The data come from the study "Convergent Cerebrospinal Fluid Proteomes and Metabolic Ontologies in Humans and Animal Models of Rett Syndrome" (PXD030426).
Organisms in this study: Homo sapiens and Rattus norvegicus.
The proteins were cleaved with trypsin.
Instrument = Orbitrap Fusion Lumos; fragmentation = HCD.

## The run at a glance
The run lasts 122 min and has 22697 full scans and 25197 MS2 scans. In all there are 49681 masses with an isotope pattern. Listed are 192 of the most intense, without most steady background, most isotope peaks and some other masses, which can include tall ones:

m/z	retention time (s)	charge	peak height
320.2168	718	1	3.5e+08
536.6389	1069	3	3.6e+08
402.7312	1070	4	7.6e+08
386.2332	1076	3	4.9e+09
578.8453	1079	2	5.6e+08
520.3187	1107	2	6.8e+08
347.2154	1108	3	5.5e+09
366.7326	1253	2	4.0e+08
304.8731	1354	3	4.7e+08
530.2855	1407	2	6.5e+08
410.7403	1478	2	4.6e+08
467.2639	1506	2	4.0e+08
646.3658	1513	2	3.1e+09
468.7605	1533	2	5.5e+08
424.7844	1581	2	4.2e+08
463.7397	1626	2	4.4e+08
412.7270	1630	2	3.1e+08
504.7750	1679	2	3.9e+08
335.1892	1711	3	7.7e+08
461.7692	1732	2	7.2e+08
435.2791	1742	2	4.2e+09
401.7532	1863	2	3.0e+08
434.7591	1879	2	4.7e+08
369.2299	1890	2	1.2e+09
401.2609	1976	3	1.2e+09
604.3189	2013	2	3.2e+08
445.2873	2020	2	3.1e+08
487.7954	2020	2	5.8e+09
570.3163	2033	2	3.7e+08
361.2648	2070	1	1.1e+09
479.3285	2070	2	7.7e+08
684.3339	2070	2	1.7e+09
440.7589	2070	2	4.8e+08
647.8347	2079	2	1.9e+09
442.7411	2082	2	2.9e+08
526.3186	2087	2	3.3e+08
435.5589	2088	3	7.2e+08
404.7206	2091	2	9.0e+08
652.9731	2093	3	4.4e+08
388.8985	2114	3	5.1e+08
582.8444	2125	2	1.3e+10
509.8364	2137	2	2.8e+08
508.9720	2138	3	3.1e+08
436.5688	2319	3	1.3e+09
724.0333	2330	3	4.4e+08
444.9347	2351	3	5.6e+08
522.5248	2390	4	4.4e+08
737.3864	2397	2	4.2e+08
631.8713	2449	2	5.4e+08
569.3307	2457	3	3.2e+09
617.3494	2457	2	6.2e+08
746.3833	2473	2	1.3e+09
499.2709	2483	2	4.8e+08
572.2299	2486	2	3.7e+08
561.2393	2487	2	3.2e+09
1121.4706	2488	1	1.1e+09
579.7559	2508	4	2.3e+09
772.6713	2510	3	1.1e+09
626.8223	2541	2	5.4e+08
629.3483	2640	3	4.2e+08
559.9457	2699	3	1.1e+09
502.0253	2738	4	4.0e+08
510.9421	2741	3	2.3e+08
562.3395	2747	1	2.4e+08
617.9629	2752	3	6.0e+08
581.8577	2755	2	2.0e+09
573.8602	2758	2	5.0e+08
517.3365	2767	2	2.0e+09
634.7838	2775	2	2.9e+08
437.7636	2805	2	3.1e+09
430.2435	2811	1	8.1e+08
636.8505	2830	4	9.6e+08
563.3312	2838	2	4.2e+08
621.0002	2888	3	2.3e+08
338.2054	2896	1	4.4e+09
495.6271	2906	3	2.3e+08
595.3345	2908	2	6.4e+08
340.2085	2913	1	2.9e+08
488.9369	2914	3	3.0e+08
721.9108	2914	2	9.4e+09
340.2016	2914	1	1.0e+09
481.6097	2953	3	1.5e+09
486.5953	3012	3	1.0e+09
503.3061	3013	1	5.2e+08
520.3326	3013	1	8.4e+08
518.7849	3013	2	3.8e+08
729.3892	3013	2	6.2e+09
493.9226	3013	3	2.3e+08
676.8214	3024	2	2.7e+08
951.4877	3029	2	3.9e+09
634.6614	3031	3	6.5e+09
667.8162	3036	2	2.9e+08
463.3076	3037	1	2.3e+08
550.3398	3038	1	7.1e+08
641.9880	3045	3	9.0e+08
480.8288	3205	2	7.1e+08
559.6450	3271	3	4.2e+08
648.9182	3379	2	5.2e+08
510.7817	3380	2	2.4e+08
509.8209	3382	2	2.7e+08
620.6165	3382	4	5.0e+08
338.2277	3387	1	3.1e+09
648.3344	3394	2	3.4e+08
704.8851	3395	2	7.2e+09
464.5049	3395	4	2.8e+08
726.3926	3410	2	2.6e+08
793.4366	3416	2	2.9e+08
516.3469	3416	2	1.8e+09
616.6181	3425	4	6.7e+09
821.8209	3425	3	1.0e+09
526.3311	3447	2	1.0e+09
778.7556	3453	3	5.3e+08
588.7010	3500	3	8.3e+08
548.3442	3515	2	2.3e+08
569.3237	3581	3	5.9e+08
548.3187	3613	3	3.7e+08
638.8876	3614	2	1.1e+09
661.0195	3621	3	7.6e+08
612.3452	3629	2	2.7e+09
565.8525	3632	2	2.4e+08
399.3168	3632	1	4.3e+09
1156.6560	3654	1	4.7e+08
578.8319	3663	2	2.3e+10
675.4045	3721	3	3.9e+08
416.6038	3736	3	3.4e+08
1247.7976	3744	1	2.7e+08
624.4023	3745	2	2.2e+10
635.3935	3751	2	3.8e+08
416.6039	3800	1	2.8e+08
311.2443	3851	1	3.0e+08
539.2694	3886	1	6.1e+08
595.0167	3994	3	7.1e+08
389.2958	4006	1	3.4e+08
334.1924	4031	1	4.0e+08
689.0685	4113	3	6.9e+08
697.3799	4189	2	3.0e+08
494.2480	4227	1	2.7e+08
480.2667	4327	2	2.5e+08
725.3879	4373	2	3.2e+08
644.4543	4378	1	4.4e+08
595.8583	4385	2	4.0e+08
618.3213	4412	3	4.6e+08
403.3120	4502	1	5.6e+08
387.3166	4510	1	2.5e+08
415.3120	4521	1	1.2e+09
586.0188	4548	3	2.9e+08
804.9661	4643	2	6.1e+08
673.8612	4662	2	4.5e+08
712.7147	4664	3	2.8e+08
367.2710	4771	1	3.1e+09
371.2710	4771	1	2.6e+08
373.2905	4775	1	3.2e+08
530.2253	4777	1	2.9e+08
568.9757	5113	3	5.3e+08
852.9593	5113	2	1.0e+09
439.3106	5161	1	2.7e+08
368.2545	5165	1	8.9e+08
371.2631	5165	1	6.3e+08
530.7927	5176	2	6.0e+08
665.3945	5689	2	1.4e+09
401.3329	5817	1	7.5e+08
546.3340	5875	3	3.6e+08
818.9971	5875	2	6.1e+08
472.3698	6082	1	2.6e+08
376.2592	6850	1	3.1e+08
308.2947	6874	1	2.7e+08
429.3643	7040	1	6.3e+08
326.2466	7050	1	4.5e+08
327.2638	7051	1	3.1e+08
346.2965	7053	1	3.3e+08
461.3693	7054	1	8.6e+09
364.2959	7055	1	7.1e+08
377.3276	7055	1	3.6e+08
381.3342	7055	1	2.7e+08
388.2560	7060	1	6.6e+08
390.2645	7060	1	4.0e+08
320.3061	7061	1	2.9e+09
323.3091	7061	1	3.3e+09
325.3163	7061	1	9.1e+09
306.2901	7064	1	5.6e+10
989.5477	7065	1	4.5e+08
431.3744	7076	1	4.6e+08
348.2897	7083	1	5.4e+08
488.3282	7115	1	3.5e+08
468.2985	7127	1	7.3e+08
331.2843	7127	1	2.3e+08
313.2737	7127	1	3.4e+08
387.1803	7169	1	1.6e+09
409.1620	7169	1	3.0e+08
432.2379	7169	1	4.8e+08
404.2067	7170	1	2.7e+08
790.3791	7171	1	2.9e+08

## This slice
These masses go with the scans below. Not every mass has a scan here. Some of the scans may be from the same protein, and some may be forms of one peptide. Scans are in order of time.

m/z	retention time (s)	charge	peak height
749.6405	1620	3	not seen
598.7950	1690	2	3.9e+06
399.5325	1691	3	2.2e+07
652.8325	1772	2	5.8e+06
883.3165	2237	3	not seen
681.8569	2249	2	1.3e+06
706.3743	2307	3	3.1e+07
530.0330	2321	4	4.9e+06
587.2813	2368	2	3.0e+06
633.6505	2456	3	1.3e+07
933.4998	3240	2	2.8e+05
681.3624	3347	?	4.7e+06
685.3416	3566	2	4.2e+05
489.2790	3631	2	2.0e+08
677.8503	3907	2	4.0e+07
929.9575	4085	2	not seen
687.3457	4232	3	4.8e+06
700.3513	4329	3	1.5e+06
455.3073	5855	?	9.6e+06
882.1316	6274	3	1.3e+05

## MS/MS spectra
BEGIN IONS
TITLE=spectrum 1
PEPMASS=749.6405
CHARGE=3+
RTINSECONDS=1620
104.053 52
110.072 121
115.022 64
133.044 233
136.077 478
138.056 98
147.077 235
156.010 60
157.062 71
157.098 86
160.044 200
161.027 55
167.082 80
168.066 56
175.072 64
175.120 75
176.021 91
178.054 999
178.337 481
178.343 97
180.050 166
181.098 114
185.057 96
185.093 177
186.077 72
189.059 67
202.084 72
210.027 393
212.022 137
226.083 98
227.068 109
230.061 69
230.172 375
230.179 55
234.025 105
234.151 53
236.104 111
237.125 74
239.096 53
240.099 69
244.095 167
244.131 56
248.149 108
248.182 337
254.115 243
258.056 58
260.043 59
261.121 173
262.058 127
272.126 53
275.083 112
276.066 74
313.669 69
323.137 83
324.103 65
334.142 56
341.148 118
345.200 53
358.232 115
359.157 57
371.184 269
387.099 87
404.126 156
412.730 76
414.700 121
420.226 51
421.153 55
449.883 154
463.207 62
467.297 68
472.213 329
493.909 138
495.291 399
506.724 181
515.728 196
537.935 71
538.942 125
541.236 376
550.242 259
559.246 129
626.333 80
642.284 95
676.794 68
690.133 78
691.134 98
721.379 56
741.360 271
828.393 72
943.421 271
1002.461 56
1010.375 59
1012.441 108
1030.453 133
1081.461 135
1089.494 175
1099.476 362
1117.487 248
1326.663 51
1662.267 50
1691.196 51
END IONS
Peak annotations:
m/z 147.077: y1
m/z 261.121: y2
m/z 421.153: y3
m/z 358.232: b1
m/z 495.291: b2
m/z 248.149: b2^2
m/z 626.333: b3
m/z 313.669: b3^2
m/z 741.360: b4
m/z 371.184: b4^2
m/z 828.393: b5
m/z 414.700: b5^2
m/z 943.421: b6
m/z 472.213: b6^2
m/z 1030.453: b7
m/z 515.728: b7^2
m/z 1117.487: b8
m/z 559.246: b8^2
m/z 244.095: y2-NH3
m/z 404.126: y3-NH3
m/z 463.207: b6-H2O^2
m/z 1012.441: b7-H2O
m/z 506.724: b7-H2O^2
m/z 1099.476: b8-H2O
m/z 550.242: b8-H2O^2
m/z 642.284: b10-H2O^2
m/z 467.297: a2
m/z 1002.461: a7
m/z 1089.494: a8
m/z 254.115: int(SSP-H2O)
m/z 272.126: int(SSP)
m/z 359.157: int(SSPS)
m/z 104.053: imm M
m/z 110.072: imm H
m/z 133.044: imm C(cam)
m/z 136.077: imm Y
m/z 230.172: intact tag
Peptide matches:
#1 [TMT6plex]-QHMDSDSSPSSSSTYC[Carbamidomethyl]NQ (confident, 99%)
Protein: Ribonuclease pancreatic (RNASE1, P07998, Homo sapiens)

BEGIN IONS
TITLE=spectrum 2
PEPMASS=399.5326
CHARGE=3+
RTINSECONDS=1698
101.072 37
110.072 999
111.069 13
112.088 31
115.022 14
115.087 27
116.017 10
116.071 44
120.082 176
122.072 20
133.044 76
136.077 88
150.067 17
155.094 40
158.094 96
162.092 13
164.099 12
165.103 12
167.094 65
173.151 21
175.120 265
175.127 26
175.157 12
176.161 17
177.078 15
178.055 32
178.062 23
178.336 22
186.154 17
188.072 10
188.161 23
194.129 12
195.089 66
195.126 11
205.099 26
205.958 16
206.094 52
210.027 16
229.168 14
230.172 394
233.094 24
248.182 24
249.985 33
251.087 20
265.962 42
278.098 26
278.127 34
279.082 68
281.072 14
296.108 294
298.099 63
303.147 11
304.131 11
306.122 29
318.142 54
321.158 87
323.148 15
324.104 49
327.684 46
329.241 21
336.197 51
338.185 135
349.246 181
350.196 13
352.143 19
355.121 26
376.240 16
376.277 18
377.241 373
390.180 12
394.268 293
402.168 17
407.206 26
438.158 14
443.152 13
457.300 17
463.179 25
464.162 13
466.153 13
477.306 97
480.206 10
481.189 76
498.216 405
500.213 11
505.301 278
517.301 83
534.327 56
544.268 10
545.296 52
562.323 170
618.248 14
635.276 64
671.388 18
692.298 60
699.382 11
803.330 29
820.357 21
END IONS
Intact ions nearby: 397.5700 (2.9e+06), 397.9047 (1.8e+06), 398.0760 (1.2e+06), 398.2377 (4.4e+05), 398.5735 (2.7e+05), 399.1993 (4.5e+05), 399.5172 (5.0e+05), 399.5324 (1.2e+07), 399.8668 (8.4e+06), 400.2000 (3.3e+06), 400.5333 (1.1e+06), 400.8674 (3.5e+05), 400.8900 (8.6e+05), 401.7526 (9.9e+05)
Peak annotations:
m/z 175.120: y1
m/z 338.185: y2
m/z 498.216: y3
m/z 635.276: y4
m/z 318.142: y4^2
m/z 692.298: y5
m/z 820.357: y6
m/z 377.241: b1
m/z 505.301: b2
m/z 562.323: b3
m/z 699.382: b4
m/z 350.196: b4^2
m/z 158.094: y1-NH3
m/z 321.158: y2-NH3
m/z 480.206: y3-H2O
m/z 481.189: y3-NH3
m/z 618.248: y4-NH3
m/z 803.330: y6-NH3
m/z 402.168: y6-NH3^2
m/z 545.296: b3-NH3
m/z 349.246: a1
m/z 477.306: a2
m/z 534.327: a3
m/z 671.388: a4
m/z 167.094: int(GH-CO)
m/z 195.089: int(GH)
m/z 296.108: int(C[Carbamidomethyl]Y-CO)
m/z 298.099: int(HC[Carbamidomethyl])
m/z 323.148: int(QGH)
m/z 324.104: int(C[Carbamidomethyl]Y)
m/z 355.121: int(GHC[Carbamidomethyl])
m/z 101.072: imm Q
m/z 110.072: imm H
m/z 112.088: imm R-NH3
m/z 120.082: imm F
m/z 133.044: imm C(cam)
m/z 136.077: imm Y
m/z 230.172: intact tag
Peptide matches:
#1 [TMT6plex]-FQGHC[Carbamidomethyl]YR (confident, 99%)
Protein: Neurocan core protein (NCAN, O14594, Homo sapiens) (or a close relative)

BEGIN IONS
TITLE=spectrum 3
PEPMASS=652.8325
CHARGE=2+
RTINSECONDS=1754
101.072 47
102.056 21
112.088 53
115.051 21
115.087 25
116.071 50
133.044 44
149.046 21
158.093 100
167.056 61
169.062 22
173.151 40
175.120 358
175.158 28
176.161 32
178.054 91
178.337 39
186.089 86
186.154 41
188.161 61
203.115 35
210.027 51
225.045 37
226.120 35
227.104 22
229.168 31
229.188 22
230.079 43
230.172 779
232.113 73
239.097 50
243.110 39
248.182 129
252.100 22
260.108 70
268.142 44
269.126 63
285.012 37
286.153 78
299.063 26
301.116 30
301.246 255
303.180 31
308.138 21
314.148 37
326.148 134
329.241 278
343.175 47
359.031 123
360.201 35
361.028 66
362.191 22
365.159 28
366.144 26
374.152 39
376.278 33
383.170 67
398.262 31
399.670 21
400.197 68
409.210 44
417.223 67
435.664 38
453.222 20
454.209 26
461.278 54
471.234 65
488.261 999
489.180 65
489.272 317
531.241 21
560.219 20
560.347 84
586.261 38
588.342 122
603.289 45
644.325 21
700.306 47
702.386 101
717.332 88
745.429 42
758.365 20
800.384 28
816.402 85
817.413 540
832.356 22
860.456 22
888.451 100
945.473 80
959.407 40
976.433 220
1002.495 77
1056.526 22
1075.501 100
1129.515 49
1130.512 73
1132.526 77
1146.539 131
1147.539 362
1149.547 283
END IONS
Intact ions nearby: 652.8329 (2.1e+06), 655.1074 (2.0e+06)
Peak annotations:
m/z 175.120: y1
m/z 303.180: y2
m/z 360.201: y3
m/z 417.223: y4
m/z 488.261: y5
m/z 603.289: y6
m/z 717.332: y7
m/z 816.402: y8
m/z 976.433: y9
m/z 329.241: b1
m/z 489.272: b2
m/z 588.342: b3
m/z 702.386: b4
m/z 817.413: b5
m/z 888.451: b6
m/z 945.473: b7
m/z 1002.495: b8
m/z 158.093: y1-NH3
m/z 286.153: y2-NH3
m/z 343.175: y3-NH3
m/z 400.197: y4-NH3
m/z 471.234: y5-NH3
m/z 586.261: y6-NH3
m/z 700.306: y7-NH3
m/z 959.407: y9-NH3
m/z 800.384: b5-NH3
m/z 301.246: a1
m/z 461.278: a2
m/z 560.347: a3
m/z 860.456: a6
m/z 644.325: p-NH3^2
m/z 115.051: int(GG)
m/z 186.089: int(GQ)
m/z 230.079: int(ND)
m/z 232.113: int(C[Carbamidomethyl]V-CO)
m/z 243.110: int(GGQ)
m/z 260.108: int(C[Carbamidomethyl]V)
m/z 301.116: int(NDA)
m/z 314.148: int(AGGQ)
m/z 374.152: int(C[Carbamidomethyl]VN)
m/z 489.180: int(C[Carbamidomethyl]VND)
m/z 101.072: imm Q
m/z 112.088: imm R-NH3
m/z 133.044: imm C(cam)
m/z 230.172: intact tag
Peptide matches:
#1 [TMT6plex]-VC[Carbamidomethyl]VNDAGGQR (confident, 99%)
Protein: Semaphorin-3G (SEMA3G, Q9NS98, Homo sapiens)

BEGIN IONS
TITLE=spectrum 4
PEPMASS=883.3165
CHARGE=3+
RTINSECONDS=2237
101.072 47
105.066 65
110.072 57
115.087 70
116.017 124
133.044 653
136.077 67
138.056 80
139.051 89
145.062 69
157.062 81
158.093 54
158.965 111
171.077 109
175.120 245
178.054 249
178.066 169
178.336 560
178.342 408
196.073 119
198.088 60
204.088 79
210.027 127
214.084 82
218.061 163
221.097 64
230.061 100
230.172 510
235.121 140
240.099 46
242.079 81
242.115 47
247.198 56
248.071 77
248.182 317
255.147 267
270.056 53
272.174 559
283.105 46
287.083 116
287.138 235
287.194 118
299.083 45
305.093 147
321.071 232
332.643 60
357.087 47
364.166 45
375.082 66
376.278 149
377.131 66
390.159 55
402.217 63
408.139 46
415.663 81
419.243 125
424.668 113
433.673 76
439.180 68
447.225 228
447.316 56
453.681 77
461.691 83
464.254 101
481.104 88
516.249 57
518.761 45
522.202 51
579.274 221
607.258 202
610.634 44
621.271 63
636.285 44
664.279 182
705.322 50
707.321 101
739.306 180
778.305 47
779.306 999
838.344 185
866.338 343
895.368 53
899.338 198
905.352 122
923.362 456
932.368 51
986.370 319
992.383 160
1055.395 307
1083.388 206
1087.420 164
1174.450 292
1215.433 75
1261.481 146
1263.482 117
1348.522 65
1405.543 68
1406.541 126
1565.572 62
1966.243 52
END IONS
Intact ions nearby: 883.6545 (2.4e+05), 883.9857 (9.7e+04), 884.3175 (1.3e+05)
Peak annotations:
m/z 175.120: y1
m/z 272.174: y2
m/z 419.243: y3
m/z 579.274: y4
m/z 739.306: y5
m/z 899.338: y6
m/z 986.370: y7
m/z 1087.420: y8
m/z 1174.450: y9
m/z 1261.481: y10
m/z 1348.522: y11
m/z 1405.543: y12
m/z 1565.572: y13
m/z 287.194: b1
m/z 447.225: b2
m/z 607.258: b3
m/z 664.279: b4
m/z 779.306: b5
m/z 866.338: b6
m/z 923.362: b7
m/z 1083.388: b8
m/z 158.093: y1-NH3
m/z 255.147: y2-NH3
m/z 402.217: y3-NH3
m/z 905.352: b7-H2O
m/z 636.285: a4
m/z 838.344: a6
m/z 895.368: a7
m/z 1055.395: a8
m/z 287.083: int(SGC[Carbamidomethyl]-H2O)
m/z 305.093: int(SGC[Carbamidomethyl])
m/z 481.104: int(C[Carbamidomethyl]C[Carbamidomethyl]C[Carbamidomethyl])
m/z 133.044: imm C(cam)
m/z 230.172: intact tag
Peptide matches:
#1 [TMT6plex]-GC[Carbamidomethyl]C[Carbamidomethyl]GDSGC[Carbamidomethyl]C[Carbamidomethyl]GSSSTSC[Carbamidomethyl]C[Carbamidomethyl]C[Carbamidomethyl]FPR (confident, 99%)
Protein: Cysteine-rich C-terminal protein 1 (CRCT1, Q9UGL9, Homo sapiens)

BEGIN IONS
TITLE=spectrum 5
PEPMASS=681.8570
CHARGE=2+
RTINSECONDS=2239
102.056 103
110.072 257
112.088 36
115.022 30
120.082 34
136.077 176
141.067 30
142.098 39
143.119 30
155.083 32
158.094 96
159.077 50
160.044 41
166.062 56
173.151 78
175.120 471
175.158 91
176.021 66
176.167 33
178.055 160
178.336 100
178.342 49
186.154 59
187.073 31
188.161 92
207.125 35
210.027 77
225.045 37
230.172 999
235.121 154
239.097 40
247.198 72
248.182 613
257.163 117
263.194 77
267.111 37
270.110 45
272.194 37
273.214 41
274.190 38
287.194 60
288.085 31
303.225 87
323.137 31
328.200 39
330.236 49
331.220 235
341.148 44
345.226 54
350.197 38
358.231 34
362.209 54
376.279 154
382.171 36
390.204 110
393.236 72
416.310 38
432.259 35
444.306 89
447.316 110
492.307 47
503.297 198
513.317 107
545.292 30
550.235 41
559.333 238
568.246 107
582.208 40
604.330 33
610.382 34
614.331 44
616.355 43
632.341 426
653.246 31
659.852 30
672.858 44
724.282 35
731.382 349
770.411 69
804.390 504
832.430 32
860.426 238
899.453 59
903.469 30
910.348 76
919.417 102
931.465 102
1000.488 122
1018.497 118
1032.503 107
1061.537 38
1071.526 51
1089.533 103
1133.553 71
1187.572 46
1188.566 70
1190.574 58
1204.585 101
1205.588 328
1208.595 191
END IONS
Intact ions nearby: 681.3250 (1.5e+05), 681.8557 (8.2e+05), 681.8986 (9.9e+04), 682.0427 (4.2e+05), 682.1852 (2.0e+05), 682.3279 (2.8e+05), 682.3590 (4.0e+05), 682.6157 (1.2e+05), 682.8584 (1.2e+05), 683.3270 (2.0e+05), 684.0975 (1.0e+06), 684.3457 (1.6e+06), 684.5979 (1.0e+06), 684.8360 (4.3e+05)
Peak annotations:
m/z 175.120: y1
m/z 274.190: y2
m/z 345.226: y3
m/z 432.259: y4
m/z 503.297: y5
m/z 632.341: y6
m/z 804.390: y8
m/z 919.417: y9
m/z 1032.503: y10
m/z 331.220: b1
m/z 444.306: b2
m/z 559.333: b3
m/z 616.355: b4
m/z 731.382: b5
m/z 860.426: b6
m/z 931.465: b7
m/z 1018.497: b8
m/z 1089.533: b9
m/z 158.094: y1-NH3
m/z 257.163: y2-NH3
m/z 328.200: y3-NH3
m/z 614.331: y6-H2O
m/z 1000.488: b8-H2O
m/z 1071.526: b9-H2O
m/z 303.225: a1
m/z 416.310: a2
m/z 832.430: a6
m/z 903.469: a7
m/z 1061.537: a9
m/z 672.858: p-H2O^2
m/z 288.085: int(DGD)
m/z 102.056: imm E
m/z 112.088: imm R-NH3
m/z 230.172: intact tag
Peptide matches:
#1 [TMT6plex]-TIDGDEASAVR (confident, 99%)
Protein: Contactin-associated protein-like 2 (CNTNAP2, Q9UHC6, Homo sapiens)

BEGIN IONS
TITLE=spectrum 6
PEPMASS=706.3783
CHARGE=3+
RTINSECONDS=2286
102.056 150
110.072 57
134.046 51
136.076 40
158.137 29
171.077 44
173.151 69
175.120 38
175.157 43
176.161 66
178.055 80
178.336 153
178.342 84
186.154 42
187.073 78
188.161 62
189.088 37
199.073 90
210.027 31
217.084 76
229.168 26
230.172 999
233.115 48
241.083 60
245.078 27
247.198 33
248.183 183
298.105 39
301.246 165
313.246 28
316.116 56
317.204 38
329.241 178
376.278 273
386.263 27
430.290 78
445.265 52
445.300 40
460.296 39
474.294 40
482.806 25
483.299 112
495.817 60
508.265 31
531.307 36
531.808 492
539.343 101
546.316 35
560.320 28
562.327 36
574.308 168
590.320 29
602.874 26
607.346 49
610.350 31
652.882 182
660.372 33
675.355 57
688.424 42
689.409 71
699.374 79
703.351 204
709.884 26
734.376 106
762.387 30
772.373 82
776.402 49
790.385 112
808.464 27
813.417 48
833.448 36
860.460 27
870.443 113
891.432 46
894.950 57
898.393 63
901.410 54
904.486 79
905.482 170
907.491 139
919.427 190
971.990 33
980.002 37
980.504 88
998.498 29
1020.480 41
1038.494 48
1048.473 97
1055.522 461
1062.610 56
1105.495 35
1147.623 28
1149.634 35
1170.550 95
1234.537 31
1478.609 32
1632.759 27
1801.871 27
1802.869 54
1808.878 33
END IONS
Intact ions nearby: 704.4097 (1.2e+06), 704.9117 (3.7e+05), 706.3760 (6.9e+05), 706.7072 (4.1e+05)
Peak annotations:
m/z 376.278: y1
m/z 539.343: y2
m/z 699.374: y3
m/z 813.417: y4
m/z 870.443: y5
m/z 998.498: y6
m/z 1055.522: y7
m/z 1170.550: y8
m/z 894.950: y11^2
m/z 329.241: b1
m/z 430.290: b2
m/z 590.320: b3
m/z 474.294: b4^2
m/z 1062.610: b5
m/z 531.808: b5^2
m/z 560.320: b6^2
m/z 709.884: b9^2
m/z 1038.494: y7-NH3
m/z 301.246: a1
m/z 562.327: a3
m/z 734.376: int(TC[Carbamidomethyl]K[TMT6plex]N[Deamidated])
m/z 136.076: imm Y
m/z 230.172: intact tag
Peptide matches:
#1 [TMT6plex]-VTC[Carbamidomethyl]K[TMT6plex]N[Deamidated]GQGNC[Carbamidomethyl]YK[TMT6plex] (probable, 90%)
Protein: Ribonuclease pancreatic (RNASE1, P07998, Homo sapiens)

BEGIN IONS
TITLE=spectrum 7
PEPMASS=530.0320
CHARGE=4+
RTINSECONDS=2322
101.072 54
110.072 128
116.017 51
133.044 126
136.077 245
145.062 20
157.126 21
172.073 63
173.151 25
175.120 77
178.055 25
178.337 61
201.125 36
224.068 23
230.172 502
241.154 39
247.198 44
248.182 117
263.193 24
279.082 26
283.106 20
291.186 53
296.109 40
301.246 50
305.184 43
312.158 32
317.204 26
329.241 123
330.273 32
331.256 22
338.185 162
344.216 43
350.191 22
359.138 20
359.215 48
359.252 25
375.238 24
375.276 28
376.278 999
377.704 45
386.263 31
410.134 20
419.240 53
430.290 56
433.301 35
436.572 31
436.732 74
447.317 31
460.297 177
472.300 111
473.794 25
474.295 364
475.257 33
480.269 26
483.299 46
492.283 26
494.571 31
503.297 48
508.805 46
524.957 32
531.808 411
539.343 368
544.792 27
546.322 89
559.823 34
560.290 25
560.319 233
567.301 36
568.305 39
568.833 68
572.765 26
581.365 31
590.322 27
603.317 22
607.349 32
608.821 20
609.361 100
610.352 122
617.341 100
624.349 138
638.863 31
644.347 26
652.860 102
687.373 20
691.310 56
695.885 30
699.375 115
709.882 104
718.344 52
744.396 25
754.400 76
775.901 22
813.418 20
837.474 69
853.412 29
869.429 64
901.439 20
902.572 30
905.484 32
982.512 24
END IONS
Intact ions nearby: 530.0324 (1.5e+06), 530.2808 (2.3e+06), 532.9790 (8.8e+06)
The same neutral mass as scan 6, at another charge. Shared peaks include scan 6's b4^2, b5^2, b6^2, b9^2, y1, y2, y3 and y4.
Peak annotations:
m/z 376.278: y1
m/z 539.343: y2
m/z 699.375: y3
m/z 350.191: y3^2
m/z 813.418: y4
m/z 329.241: b1
m/z 430.290: b2
m/z 590.322: b3
m/z 474.295: b4^2
m/z 531.808: b5^2
m/z 560.319: b6^2
m/z 624.349: b7^2
m/z 652.860: b8^2
m/z 709.882: b9^2
m/z 359.252: y1-NH3
m/z 853.412: y5-NH3
m/z 644.347: b8-NH3^2
m/z 301.246: a1
m/z 172.073: int(GN)
m/z 101.072: imm Q
m/z 133.044: imm C(cam)
m/z 136.077: imm Y
m/z 230.172: intact tag
Peptide matches:
#1 [TMT6plex]-VTC[Carbamidomethyl]K[TMT6plex]N[Deamidated]GQGNC[Carbamidomethyl]YK[TMT6plex] (confident, 99%)
Protein: Ribonuclease pancreatic (RNASE1, P07998, Homo sapiens)

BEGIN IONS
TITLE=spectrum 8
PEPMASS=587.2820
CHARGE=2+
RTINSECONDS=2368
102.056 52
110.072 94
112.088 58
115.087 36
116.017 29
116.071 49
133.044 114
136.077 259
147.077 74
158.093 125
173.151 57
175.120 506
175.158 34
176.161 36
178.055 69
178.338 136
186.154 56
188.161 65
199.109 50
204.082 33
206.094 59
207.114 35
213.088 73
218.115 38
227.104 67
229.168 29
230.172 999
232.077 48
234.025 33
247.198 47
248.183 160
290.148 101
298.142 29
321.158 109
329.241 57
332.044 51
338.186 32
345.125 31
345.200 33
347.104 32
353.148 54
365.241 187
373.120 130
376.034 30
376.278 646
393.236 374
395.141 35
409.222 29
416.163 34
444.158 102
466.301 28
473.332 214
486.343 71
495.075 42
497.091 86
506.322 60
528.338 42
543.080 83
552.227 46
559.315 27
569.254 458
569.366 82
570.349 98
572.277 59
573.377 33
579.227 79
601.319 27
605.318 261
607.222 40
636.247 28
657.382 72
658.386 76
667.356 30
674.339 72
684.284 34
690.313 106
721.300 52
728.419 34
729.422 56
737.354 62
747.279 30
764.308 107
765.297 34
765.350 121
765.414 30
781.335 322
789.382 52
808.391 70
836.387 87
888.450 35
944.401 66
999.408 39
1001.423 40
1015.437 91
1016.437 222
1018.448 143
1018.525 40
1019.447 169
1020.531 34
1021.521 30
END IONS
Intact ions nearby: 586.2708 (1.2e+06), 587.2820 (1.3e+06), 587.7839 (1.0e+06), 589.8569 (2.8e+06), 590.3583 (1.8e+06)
Peak annotations:
m/z 175.120: y1
m/z 338.186: y2
m/z 409.222: y3
m/z 569.254: y4
m/z 684.284: y5
m/z 781.335: y6
m/z 393.236: b1
m/z 605.318: b3
m/z 765.350: b4
m/z 836.387: b5
m/z 158.093: y1-NH3
m/z 321.158: y2-NH3
m/z 552.227: y4-NH3
m/z 764.308: y6-NH3
m/z 365.241: a1
m/z 737.354: a4
m/z 808.391: a5
m/z 347.104: int(N[Deamidated]C[Carbamidomethyl]A)
m/z 373.120: int(PN[Deamidated]C[Carbamidomethyl])
m/z 395.141: int(C[Carbamidomethyl]AY)
m/z 444.158: int(PN[Deamidated]C[Carbamidomethyl]A)
m/z 607.222: int(PN[Deamidated]C[Carbamidomethyl]AY)
m/z 112.088: imm R-NH3
m/z 133.044: imm C(cam)
m/z 136.077: imm Y
m/z 230.172: intact tag
Peptide matches:
#1 [TMT6plex]-YPN[Deamidated]C[Carbamidomethyl]AYR (confident, 99%)
Protein: Ribonuclease pancreatic (RNASE1, P07998, Homo sapiens)

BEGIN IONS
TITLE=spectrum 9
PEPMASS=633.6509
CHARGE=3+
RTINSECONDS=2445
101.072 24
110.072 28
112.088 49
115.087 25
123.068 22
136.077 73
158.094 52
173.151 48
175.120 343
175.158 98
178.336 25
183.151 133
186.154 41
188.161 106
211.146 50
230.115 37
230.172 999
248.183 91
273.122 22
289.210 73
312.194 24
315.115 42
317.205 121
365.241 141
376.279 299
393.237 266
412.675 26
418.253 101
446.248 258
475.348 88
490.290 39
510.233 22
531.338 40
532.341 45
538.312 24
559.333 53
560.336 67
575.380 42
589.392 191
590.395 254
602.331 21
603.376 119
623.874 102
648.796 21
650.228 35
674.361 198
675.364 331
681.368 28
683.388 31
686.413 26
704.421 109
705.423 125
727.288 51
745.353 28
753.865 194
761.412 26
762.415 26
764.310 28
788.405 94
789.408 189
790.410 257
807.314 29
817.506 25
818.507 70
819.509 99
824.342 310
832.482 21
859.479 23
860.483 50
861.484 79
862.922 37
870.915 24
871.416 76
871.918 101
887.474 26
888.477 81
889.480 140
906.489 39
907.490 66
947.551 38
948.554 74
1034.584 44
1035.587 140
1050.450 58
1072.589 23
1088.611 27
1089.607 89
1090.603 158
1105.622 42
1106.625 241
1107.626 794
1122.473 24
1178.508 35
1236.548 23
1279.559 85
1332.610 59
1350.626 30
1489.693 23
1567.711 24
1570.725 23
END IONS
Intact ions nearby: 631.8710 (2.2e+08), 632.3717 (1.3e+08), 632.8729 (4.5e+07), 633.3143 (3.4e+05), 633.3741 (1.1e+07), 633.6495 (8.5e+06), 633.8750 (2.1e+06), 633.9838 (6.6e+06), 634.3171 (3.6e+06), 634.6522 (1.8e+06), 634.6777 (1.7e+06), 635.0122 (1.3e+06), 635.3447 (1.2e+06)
Peak annotations:
m/z 175.120: y1
m/z 510.233: y4
m/z 727.288: y6
m/z 824.342: y7
m/z 412.675: y7^2
m/z 648.796: y11^2
m/z 753.865: y13^2
m/z 393.237: b1
m/z 490.290: b2
m/z 603.376: b3
m/z 704.421: b4
m/z 832.482: b5
m/z 538.312: b7^2
m/z 862.922: b13^2
m/z 158.094: y1-NH3
m/z 273.122: y2-NH3
m/z 807.314: y7-NH3
m/z 1050.450: y9-NH3
m/z 1178.508: y10-NH3
m/z 1279.559: y11-NH3
m/z 1489.693: y13-NH3
m/z 745.353: y13-NH3^2
m/z 686.413: b4-H2O
m/z 365.241: a1
m/z 575.380: a3
m/z 312.194: int(PIT)
m/z 315.115: int(PGC[Carbamidomethyl])
m/z 650.228: int(PGC[Carbamidomethyl]YGD)
m/z 683.388: int(PITQSR)
m/z 101.072: imm Q
m/z 112.088: imm R-NH3
m/z 136.077: imm Y
m/z 230.172: intact tag
Peptide matches:
#1 [TMT6plex]-YPITQSRPGC[Carbamidomethyl]YGDR (confident, 99%)
Protein: Neurocan core protein (NCAN, O14594, Homo sapiens)

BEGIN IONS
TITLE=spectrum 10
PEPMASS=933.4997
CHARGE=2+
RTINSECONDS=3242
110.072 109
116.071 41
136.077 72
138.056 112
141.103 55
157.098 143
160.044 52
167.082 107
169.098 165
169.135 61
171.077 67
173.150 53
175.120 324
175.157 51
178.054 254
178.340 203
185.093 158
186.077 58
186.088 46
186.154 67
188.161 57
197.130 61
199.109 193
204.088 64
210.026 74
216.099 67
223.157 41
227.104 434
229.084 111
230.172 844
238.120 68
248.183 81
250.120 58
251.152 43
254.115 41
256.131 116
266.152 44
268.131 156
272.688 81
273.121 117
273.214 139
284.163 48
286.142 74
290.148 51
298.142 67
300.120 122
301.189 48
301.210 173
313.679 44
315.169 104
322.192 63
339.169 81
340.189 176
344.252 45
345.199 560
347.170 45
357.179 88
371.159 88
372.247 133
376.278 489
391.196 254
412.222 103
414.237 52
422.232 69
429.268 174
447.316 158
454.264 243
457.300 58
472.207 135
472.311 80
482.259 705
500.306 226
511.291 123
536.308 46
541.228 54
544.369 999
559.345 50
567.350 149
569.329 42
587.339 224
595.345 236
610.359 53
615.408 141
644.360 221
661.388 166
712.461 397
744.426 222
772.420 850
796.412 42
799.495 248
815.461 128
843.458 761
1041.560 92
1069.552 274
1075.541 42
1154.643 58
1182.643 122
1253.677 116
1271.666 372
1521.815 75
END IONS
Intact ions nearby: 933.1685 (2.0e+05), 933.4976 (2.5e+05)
Peak annotations:
m/z 175.120: y1
m/z 290.148: y2
m/z 391.196: y3
m/z 1075.541: y10
m/z 1271.666: y12
m/z 1521.815: y14
m/z 345.199: b1
m/z 482.259: b2
m/z 595.345: b3
m/z 273.121: y2-NH3
m/z 454.264: a2
m/z 567.350: a3
m/z 266.152: int(PVS-H2O)
m/z 284.163: int(PVS)
m/z 315.169: int(VSQ)
m/z 412.222: int(PVSQ)
m/z 414.237: int(VSQV)
m/z 511.291: int(PVSQV)
m/z 610.359: int(PVSQVV)
m/z 110.072: imm H
m/z 230.172: intact tag
Peptide matches:
#1 [TMT6plex]-DHLPVSQVVVGDTDR (confident, 99%)
Protein: Contactin-associated protein-like 2 (CNTNAP2, Q9UHC6, Homo sapiens)

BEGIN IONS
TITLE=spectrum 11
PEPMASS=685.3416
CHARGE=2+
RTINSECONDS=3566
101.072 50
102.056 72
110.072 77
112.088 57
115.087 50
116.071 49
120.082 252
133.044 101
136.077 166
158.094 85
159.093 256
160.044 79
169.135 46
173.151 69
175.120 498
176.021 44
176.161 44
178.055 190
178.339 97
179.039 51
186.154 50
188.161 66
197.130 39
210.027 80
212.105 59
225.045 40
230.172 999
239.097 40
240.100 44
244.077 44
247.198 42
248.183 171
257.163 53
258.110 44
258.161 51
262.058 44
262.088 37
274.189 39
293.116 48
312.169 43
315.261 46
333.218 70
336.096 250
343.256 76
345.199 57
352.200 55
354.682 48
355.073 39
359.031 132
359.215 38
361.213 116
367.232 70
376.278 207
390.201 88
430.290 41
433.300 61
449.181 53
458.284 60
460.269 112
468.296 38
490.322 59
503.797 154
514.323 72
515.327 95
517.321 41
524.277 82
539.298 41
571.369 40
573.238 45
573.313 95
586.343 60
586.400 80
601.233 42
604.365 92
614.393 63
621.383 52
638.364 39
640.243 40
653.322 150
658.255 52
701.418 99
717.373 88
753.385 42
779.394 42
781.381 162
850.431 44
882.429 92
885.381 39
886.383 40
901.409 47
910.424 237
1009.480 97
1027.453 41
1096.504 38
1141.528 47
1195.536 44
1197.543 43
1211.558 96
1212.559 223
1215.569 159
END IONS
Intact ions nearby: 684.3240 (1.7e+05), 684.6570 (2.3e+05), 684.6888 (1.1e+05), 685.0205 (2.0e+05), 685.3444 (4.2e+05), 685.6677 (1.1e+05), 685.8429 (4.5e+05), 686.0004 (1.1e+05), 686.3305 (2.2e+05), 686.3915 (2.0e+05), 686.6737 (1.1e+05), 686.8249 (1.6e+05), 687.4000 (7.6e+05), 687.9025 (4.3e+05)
Peak annotations:
m/z 175.120: y1
m/z 274.189: y2
m/z 460.269: y3
m/z 717.373: y5
m/z 1009.480: y7
m/z 361.213: b1
m/z 524.277: b2
m/z 653.322: b3
m/z 781.381: b4
m/z 910.424: b5
m/z 1096.504: b6
m/z 158.094: y1-NH3
m/z 257.163: y2-NH3
m/z 333.218: a1
m/z 753.385: a4
m/z 882.429: a5
m/z 573.238: int(EQEW)
m/z 101.072: imm Q
m/z 102.056: imm E
m/z 112.088: imm R-NH3
m/z 136.077: imm Y
m/z 159.093: imm W
m/z 230.172: intact tag
Peptide matches:
#1 [TMT6plex]-MYEQEWVR (confident, 99%)
Protein: Coagulation factor V (F5, P12259, Homo sapiens)

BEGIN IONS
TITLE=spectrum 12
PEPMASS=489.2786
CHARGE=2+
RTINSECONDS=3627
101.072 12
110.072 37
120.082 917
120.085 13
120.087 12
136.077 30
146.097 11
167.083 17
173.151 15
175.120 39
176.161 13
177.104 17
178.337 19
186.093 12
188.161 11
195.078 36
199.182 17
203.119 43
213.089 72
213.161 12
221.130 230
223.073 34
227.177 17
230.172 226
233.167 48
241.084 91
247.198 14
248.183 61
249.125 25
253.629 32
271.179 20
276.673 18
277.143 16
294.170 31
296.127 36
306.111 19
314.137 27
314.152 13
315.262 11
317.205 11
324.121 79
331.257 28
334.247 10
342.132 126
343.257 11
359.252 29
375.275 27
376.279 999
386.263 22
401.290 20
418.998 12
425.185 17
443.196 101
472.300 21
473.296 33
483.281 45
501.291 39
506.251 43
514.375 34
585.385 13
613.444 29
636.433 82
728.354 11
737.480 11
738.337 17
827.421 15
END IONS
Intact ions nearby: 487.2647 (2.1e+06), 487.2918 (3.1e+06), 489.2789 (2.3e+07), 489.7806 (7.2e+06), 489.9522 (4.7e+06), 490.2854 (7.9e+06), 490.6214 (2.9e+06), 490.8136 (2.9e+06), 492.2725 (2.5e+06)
Peak annotations: no assignments
Peptide matches: unidentified

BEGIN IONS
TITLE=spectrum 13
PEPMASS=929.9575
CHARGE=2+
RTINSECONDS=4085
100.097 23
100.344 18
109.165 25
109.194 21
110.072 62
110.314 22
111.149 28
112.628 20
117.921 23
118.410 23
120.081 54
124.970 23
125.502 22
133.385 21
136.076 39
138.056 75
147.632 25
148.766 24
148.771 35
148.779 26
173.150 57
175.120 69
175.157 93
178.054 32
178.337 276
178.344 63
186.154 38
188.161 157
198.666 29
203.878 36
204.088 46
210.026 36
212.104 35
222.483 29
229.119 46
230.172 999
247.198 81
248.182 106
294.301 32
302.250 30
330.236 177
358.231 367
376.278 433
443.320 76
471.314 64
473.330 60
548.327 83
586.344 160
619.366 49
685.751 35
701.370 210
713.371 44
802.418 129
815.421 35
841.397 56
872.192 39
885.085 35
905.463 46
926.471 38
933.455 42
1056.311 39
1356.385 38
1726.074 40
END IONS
Peak annotations:
m/z 376.278: y1
m/z 548.327: y3
m/z 619.366: y4
m/z 926.471: y6
m/z 358.231: b1
m/z 471.314: b2
m/z 586.344: b3
m/z 701.370: b4
m/z 802.418: b5
m/z 933.455: b6
m/z 330.236: a1
m/z 443.320: a2
m/z 905.463: a6
m/z 120.081: imm F
m/z 230.172: intact tag
Peptide matches:
#1 [TMT6plex]-QIDDTMFC[Carbamidomethyl]AGDK[TMT6plex] (confident, 99%)
Protein: Kallikrein-5 (KLK5, Q9Y337, Homo sapiens)

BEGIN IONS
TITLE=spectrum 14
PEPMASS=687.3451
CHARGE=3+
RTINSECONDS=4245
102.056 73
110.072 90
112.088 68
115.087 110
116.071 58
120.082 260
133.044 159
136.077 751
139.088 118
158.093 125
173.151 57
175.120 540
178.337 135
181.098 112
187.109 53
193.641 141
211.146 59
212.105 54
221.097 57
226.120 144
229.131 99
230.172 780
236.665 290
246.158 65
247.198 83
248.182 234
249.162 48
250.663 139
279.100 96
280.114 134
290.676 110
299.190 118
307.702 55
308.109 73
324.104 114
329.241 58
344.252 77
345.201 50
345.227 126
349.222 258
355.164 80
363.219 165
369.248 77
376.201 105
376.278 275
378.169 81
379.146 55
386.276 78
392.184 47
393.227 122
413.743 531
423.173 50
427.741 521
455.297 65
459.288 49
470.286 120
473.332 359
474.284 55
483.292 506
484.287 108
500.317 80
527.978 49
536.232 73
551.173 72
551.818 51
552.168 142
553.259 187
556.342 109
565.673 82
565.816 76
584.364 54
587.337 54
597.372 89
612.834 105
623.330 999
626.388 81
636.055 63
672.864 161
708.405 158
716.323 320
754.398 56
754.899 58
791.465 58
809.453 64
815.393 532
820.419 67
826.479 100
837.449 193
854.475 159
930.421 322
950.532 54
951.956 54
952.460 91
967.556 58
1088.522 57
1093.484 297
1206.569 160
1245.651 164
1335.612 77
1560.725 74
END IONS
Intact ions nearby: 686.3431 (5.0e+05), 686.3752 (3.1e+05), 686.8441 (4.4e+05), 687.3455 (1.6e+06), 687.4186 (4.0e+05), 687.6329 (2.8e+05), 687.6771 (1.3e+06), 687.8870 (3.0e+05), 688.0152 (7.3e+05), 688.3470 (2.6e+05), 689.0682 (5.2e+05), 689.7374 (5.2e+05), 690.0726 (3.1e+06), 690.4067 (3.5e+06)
Peak annotations:
m/z 175.120: y1
m/z 246.158: y2
m/z 393.227: y3
m/z 553.259: y4
m/z 716.323: y5
m/z 815.393: y6
m/z 930.421: y7
m/z 1093.484: y8
m/z 1206.569: y9
m/z 1335.612: y10
m/z 1560.725: y12
m/z 386.276: b1
m/z 193.641: b1^2
m/z 500.317: b2
m/z 250.663: b2^2
m/z 597.372: b3
m/z 299.190: b3^2
m/z 363.219: b4^2
m/z 854.475: b5
m/z 427.741: b5^2
m/z 967.556: b6
m/z 484.287: b6^2
m/z 565.816: b7^2
m/z 1245.651: b8
m/z 623.330: b8^2
m/z 672.864: b9^2
m/z 754.398: b10^2
m/z 158.093: y1-NH3
m/z 229.131: y2-NH3
m/z 376.201: y3-NH3
m/z 536.232: y4-NH3
m/z 483.292: b2-NH3
m/z 290.676: b3-NH3^2
m/z 708.405: b4-NH3
m/z 837.449: b5-NH3
m/z 950.532: b6-NH3
m/z 826.479: a5
m/z 212.105: int(NP)
m/z 226.120: int(PQ)
m/z 279.100: int(YD)
m/z 280.114: int(C[Carbamidomethyl]F-CO)
m/z 308.109: int(C[Carbamidomethyl]F)
m/z 324.104: int(YC[Carbamidomethyl])
m/z 355.164: int(PQE)
m/z 378.169: int(YDV)
m/z 379.146: int(C[Carbamidomethyl]FA)
m/z 392.184: int(LYD)
m/z 423.173: int(VYC[Carbamidomethyl])
m/z 102.056: imm E
m/z 112.088: imm R-NH3
m/z 120.082: imm F
m/z 133.044: imm C(cam)
m/z 136.077: imm Y
m/z 230.172: intact tag
m/z 754.899: b10^2 13C
Peptide matches:
#1 [TMT6plex]-RNPQELYDVYC[Carbamidomethyl]FAR (confident, 99%)
Protein: Neurocan core protein (NCAN, O14594, Homo sapiens)

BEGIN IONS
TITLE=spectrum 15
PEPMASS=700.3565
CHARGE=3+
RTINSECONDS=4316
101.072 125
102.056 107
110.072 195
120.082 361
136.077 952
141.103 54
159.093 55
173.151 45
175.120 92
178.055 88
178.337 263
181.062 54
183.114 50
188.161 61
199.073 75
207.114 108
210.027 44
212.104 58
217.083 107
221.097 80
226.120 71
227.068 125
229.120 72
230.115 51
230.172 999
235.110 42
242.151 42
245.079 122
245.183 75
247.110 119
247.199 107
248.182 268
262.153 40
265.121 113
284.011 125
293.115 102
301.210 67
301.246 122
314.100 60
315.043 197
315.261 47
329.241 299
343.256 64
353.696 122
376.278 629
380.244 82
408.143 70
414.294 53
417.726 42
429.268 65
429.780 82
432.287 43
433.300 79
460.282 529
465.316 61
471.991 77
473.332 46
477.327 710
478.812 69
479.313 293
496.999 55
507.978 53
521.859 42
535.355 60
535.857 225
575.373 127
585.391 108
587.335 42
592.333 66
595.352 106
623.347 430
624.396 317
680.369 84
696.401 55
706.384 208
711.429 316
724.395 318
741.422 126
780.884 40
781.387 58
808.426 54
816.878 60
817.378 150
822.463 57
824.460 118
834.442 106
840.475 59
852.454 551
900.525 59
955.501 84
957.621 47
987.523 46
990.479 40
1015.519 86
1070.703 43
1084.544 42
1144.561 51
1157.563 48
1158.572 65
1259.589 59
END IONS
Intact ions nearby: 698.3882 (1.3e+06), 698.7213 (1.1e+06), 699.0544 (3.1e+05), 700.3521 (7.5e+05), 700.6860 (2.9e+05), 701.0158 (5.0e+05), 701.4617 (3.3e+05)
Peak annotations:
m/z 376.278: y1
m/z 477.327: y2
m/z 624.396: y3
m/z 711.429: y4
m/z 840.475: y5
m/z 955.501: y6
m/z 1084.544: y7
m/z 329.241: b1
m/z 460.282: b2
m/z 623.347: b3
m/z 724.395: b4
m/z 852.454: b5
m/z 1015.519: b6
m/z 1144.561: b7
m/z 1259.589: b8
m/z 822.463: y5-H2O
m/z 706.384: b4-H2O
m/z 834.442: b5-H2O
m/z 301.246: a1
m/z 432.287: a2
m/z 595.352: a3
m/z 696.401: a4
m/z 824.460: a5
m/z 987.523: a6
m/z 199.073: int(ES-H2O)
m/z 207.114: int(SF-CO)
m/z 212.104: int(TQ-H2O)
m/z 217.083: int(ES)
m/z 227.068: int(ED-H2O)
m/z 230.115: int(TQ)
m/z 235.110: int(SF)
m/z 245.079: int(ED)
m/z 247.110: int(YT-H2O)
m/z 265.121: int(YT)
m/z 293.115: int(YE)
m/z 408.143: int(YED)
m/z 101.072: imm Q
m/z 102.056: imm E
m/z 120.082: imm F
m/z 136.077: imm Y
m/z 230.172: intact tag
Peptide matches:
#1 [TMT6plex]-VMYTQYEDESFTK[TMT6plex] (probable, 90%)
Protein: Coagulation factor V (F5, P12259, Homo sapiens)

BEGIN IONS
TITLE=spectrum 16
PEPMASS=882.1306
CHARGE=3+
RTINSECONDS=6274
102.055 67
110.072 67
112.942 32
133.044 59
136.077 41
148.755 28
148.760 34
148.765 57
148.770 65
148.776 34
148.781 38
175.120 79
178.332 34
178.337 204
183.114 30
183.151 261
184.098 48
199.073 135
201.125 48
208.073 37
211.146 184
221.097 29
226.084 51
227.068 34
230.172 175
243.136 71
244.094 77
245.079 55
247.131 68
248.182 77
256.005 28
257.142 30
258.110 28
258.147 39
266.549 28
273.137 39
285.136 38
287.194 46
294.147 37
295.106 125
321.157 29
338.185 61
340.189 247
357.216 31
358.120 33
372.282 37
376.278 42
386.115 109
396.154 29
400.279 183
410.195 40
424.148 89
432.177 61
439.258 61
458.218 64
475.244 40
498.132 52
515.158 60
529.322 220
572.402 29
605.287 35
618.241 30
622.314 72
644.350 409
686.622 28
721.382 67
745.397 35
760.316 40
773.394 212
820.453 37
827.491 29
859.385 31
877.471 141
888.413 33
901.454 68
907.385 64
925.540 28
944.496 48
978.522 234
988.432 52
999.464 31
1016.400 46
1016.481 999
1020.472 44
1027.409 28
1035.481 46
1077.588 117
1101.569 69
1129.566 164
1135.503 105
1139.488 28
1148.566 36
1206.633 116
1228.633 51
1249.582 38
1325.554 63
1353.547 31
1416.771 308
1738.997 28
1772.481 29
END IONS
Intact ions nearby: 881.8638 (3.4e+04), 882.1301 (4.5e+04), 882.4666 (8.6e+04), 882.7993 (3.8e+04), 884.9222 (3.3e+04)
Peak annotations:
m/z 175.120: y1
m/z 338.185: y2
m/z 475.244: y3
m/z 622.314: y4
m/z 721.382: y5
m/z 820.453: y6
m/z 877.471: y7
m/z 978.522: y8
m/z 1077.588: y9
m/z 1206.633: y10
m/z 1416.771: y12
m/z 287.194: b1
m/z 400.279: b2
m/z 529.322: b3
m/z 644.350: b4
m/z 773.394: b5
m/z 901.454: b6
m/z 1016.481: b7
m/z 1129.566: b8
m/z 1228.633: b9
m/z 321.157: y2-NH3
m/z 458.218: y3-NH3
m/z 605.287: y4-NH3
m/z 372.282: a2
m/z 745.397: a5
m/z 1101.569: a8
m/z 183.114: int(VT-H2O)
m/z 183.151: int(PL-CO)
m/z 201.125: int(VT)
m/z 211.146: int(PL)
m/z 227.068: int(ED-H2O)
m/z 243.136: int(IE)
m/z 244.094: int(QD)
m/z 245.079: int(ED)
m/z 257.142: int(FH-CO)
m/z 258.110: int(EQ)
m/z 258.147: int(VTG)
m/z 285.136: int(FH)
m/z 340.189: int(PLE)
m/z 357.216: int(VTGV)
m/z 439.258: int(VPLE)
m/z 102.055: imm E
m/z 110.072: imm H
m/z 136.077: imm Y
m/z 230.172: intact tag
Peptide matches:
#1 [TMT6plex]-GIEDEQDLVPLEVTGVVFHYR (confident, 99%)
Protein: Neurocan core protein (NCAN, O14594, Homo sapiens)

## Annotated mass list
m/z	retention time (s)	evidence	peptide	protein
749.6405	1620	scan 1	[TMT6plex]-QHMDSDSSPSSSSTYC[Carbamidomethyl]NQ	RNASE1
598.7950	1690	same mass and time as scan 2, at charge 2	[TMT6plex]-FQGHC[Carbamidomethyl]YR	NCAN (or a close relative)
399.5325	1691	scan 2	[TMT6plex]-FQGHC[Carbamidomethyl]YR	NCAN (or a close relative)
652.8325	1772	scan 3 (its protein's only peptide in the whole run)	[TMT6plex]-VC[Carbamidomethyl]VNDAGGQR	SEMA3G (rests on one peptide)
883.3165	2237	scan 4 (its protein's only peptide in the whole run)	[TMT6plex]-GC[Carbamidomethyl]C[Carbamidomethyl]GDSGC[Carbamidomethyl]C[Carbamidomethyl]GSSSTSC[Carbamidomethyl]C[Carbamidomethyl]C[Carbamidomethyl]FPR	CRCT1 (rests on one peptide)
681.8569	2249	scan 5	[TMT6plex]-TIDGDEASAVR	CNTNAP2
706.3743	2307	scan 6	[TMT6plex]-VTC[Carbamidomethyl]K[TMT6plex]N[Deamidated]GQGNC[Carbamidomethyl]YK[TMT6plex]	RNASE1
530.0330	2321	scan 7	[TMT6plex]-VTC[Carbamidomethyl]K[TMT6plex]N[Deamidated]GQGNC[Carbamidomethyl]YK[TMT6plex]	RNASE1
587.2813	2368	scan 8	[TMT6plex]-YPN[Deamidated]C[Carbamidomethyl]AYR	RNASE1
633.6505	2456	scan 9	[TMT6plex]-YPITQSRPGC[Carbamidomethyl]YGDR	NCAN
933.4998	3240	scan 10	[TMT6plex]-DHLPVSQVVVGDTDR	CNTNAP2
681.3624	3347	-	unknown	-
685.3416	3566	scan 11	[TMT6plex]-MYEQEWVR	F5
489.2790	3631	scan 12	unknown	-
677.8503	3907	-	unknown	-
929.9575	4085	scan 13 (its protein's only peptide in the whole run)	[TMT6plex]-QIDDTMFC[Carbamidomethyl]AGDK[TMT6plex]	KLK5 (rests on one peptide)
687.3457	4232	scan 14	[TMT6plex]-RNPQELYDVYC[Carbamidomethyl]FAR	NCAN
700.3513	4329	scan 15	[TMT6plex]-VMYTQYEDESFTK[TMT6plex]	F5
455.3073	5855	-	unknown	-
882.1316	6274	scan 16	[TMT6plex]-GIEDEQDLVPLEVTGVVFHYR	NCAN

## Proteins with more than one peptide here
- Scans 1, 6, 7 and 8: 3 peptides of Ribonuclease pancreatic (RNASE1, P07998, Homo sapiens). These scans cover residues 39-56, 91-102 and 120-126 of its 156 residues.
- Scans 2, 9, 14 and 16: 4 peptides of Neurocan core protein (NCAN, O14594, Homo sapiens). These scans cover residues 145-165, 218-231, 243-256 and 1095-1101 of its 1321 residues. 1 of the peptides could also come from a close relative.
- Scans 5 and 10: 2 peptides of Contactin-associated protein-like 2 (CNTNAP2, Q9UHC6, Homo sapiens). These scans cover residues 473-483 and 763-777 of its 1331 residues.
- Scans 11 and 15: 2 peptides of Coagulation factor V (F5, P12259, Homo sapiens). These scans cover residues 394-406 and 1820-1827 of its 2224 residues.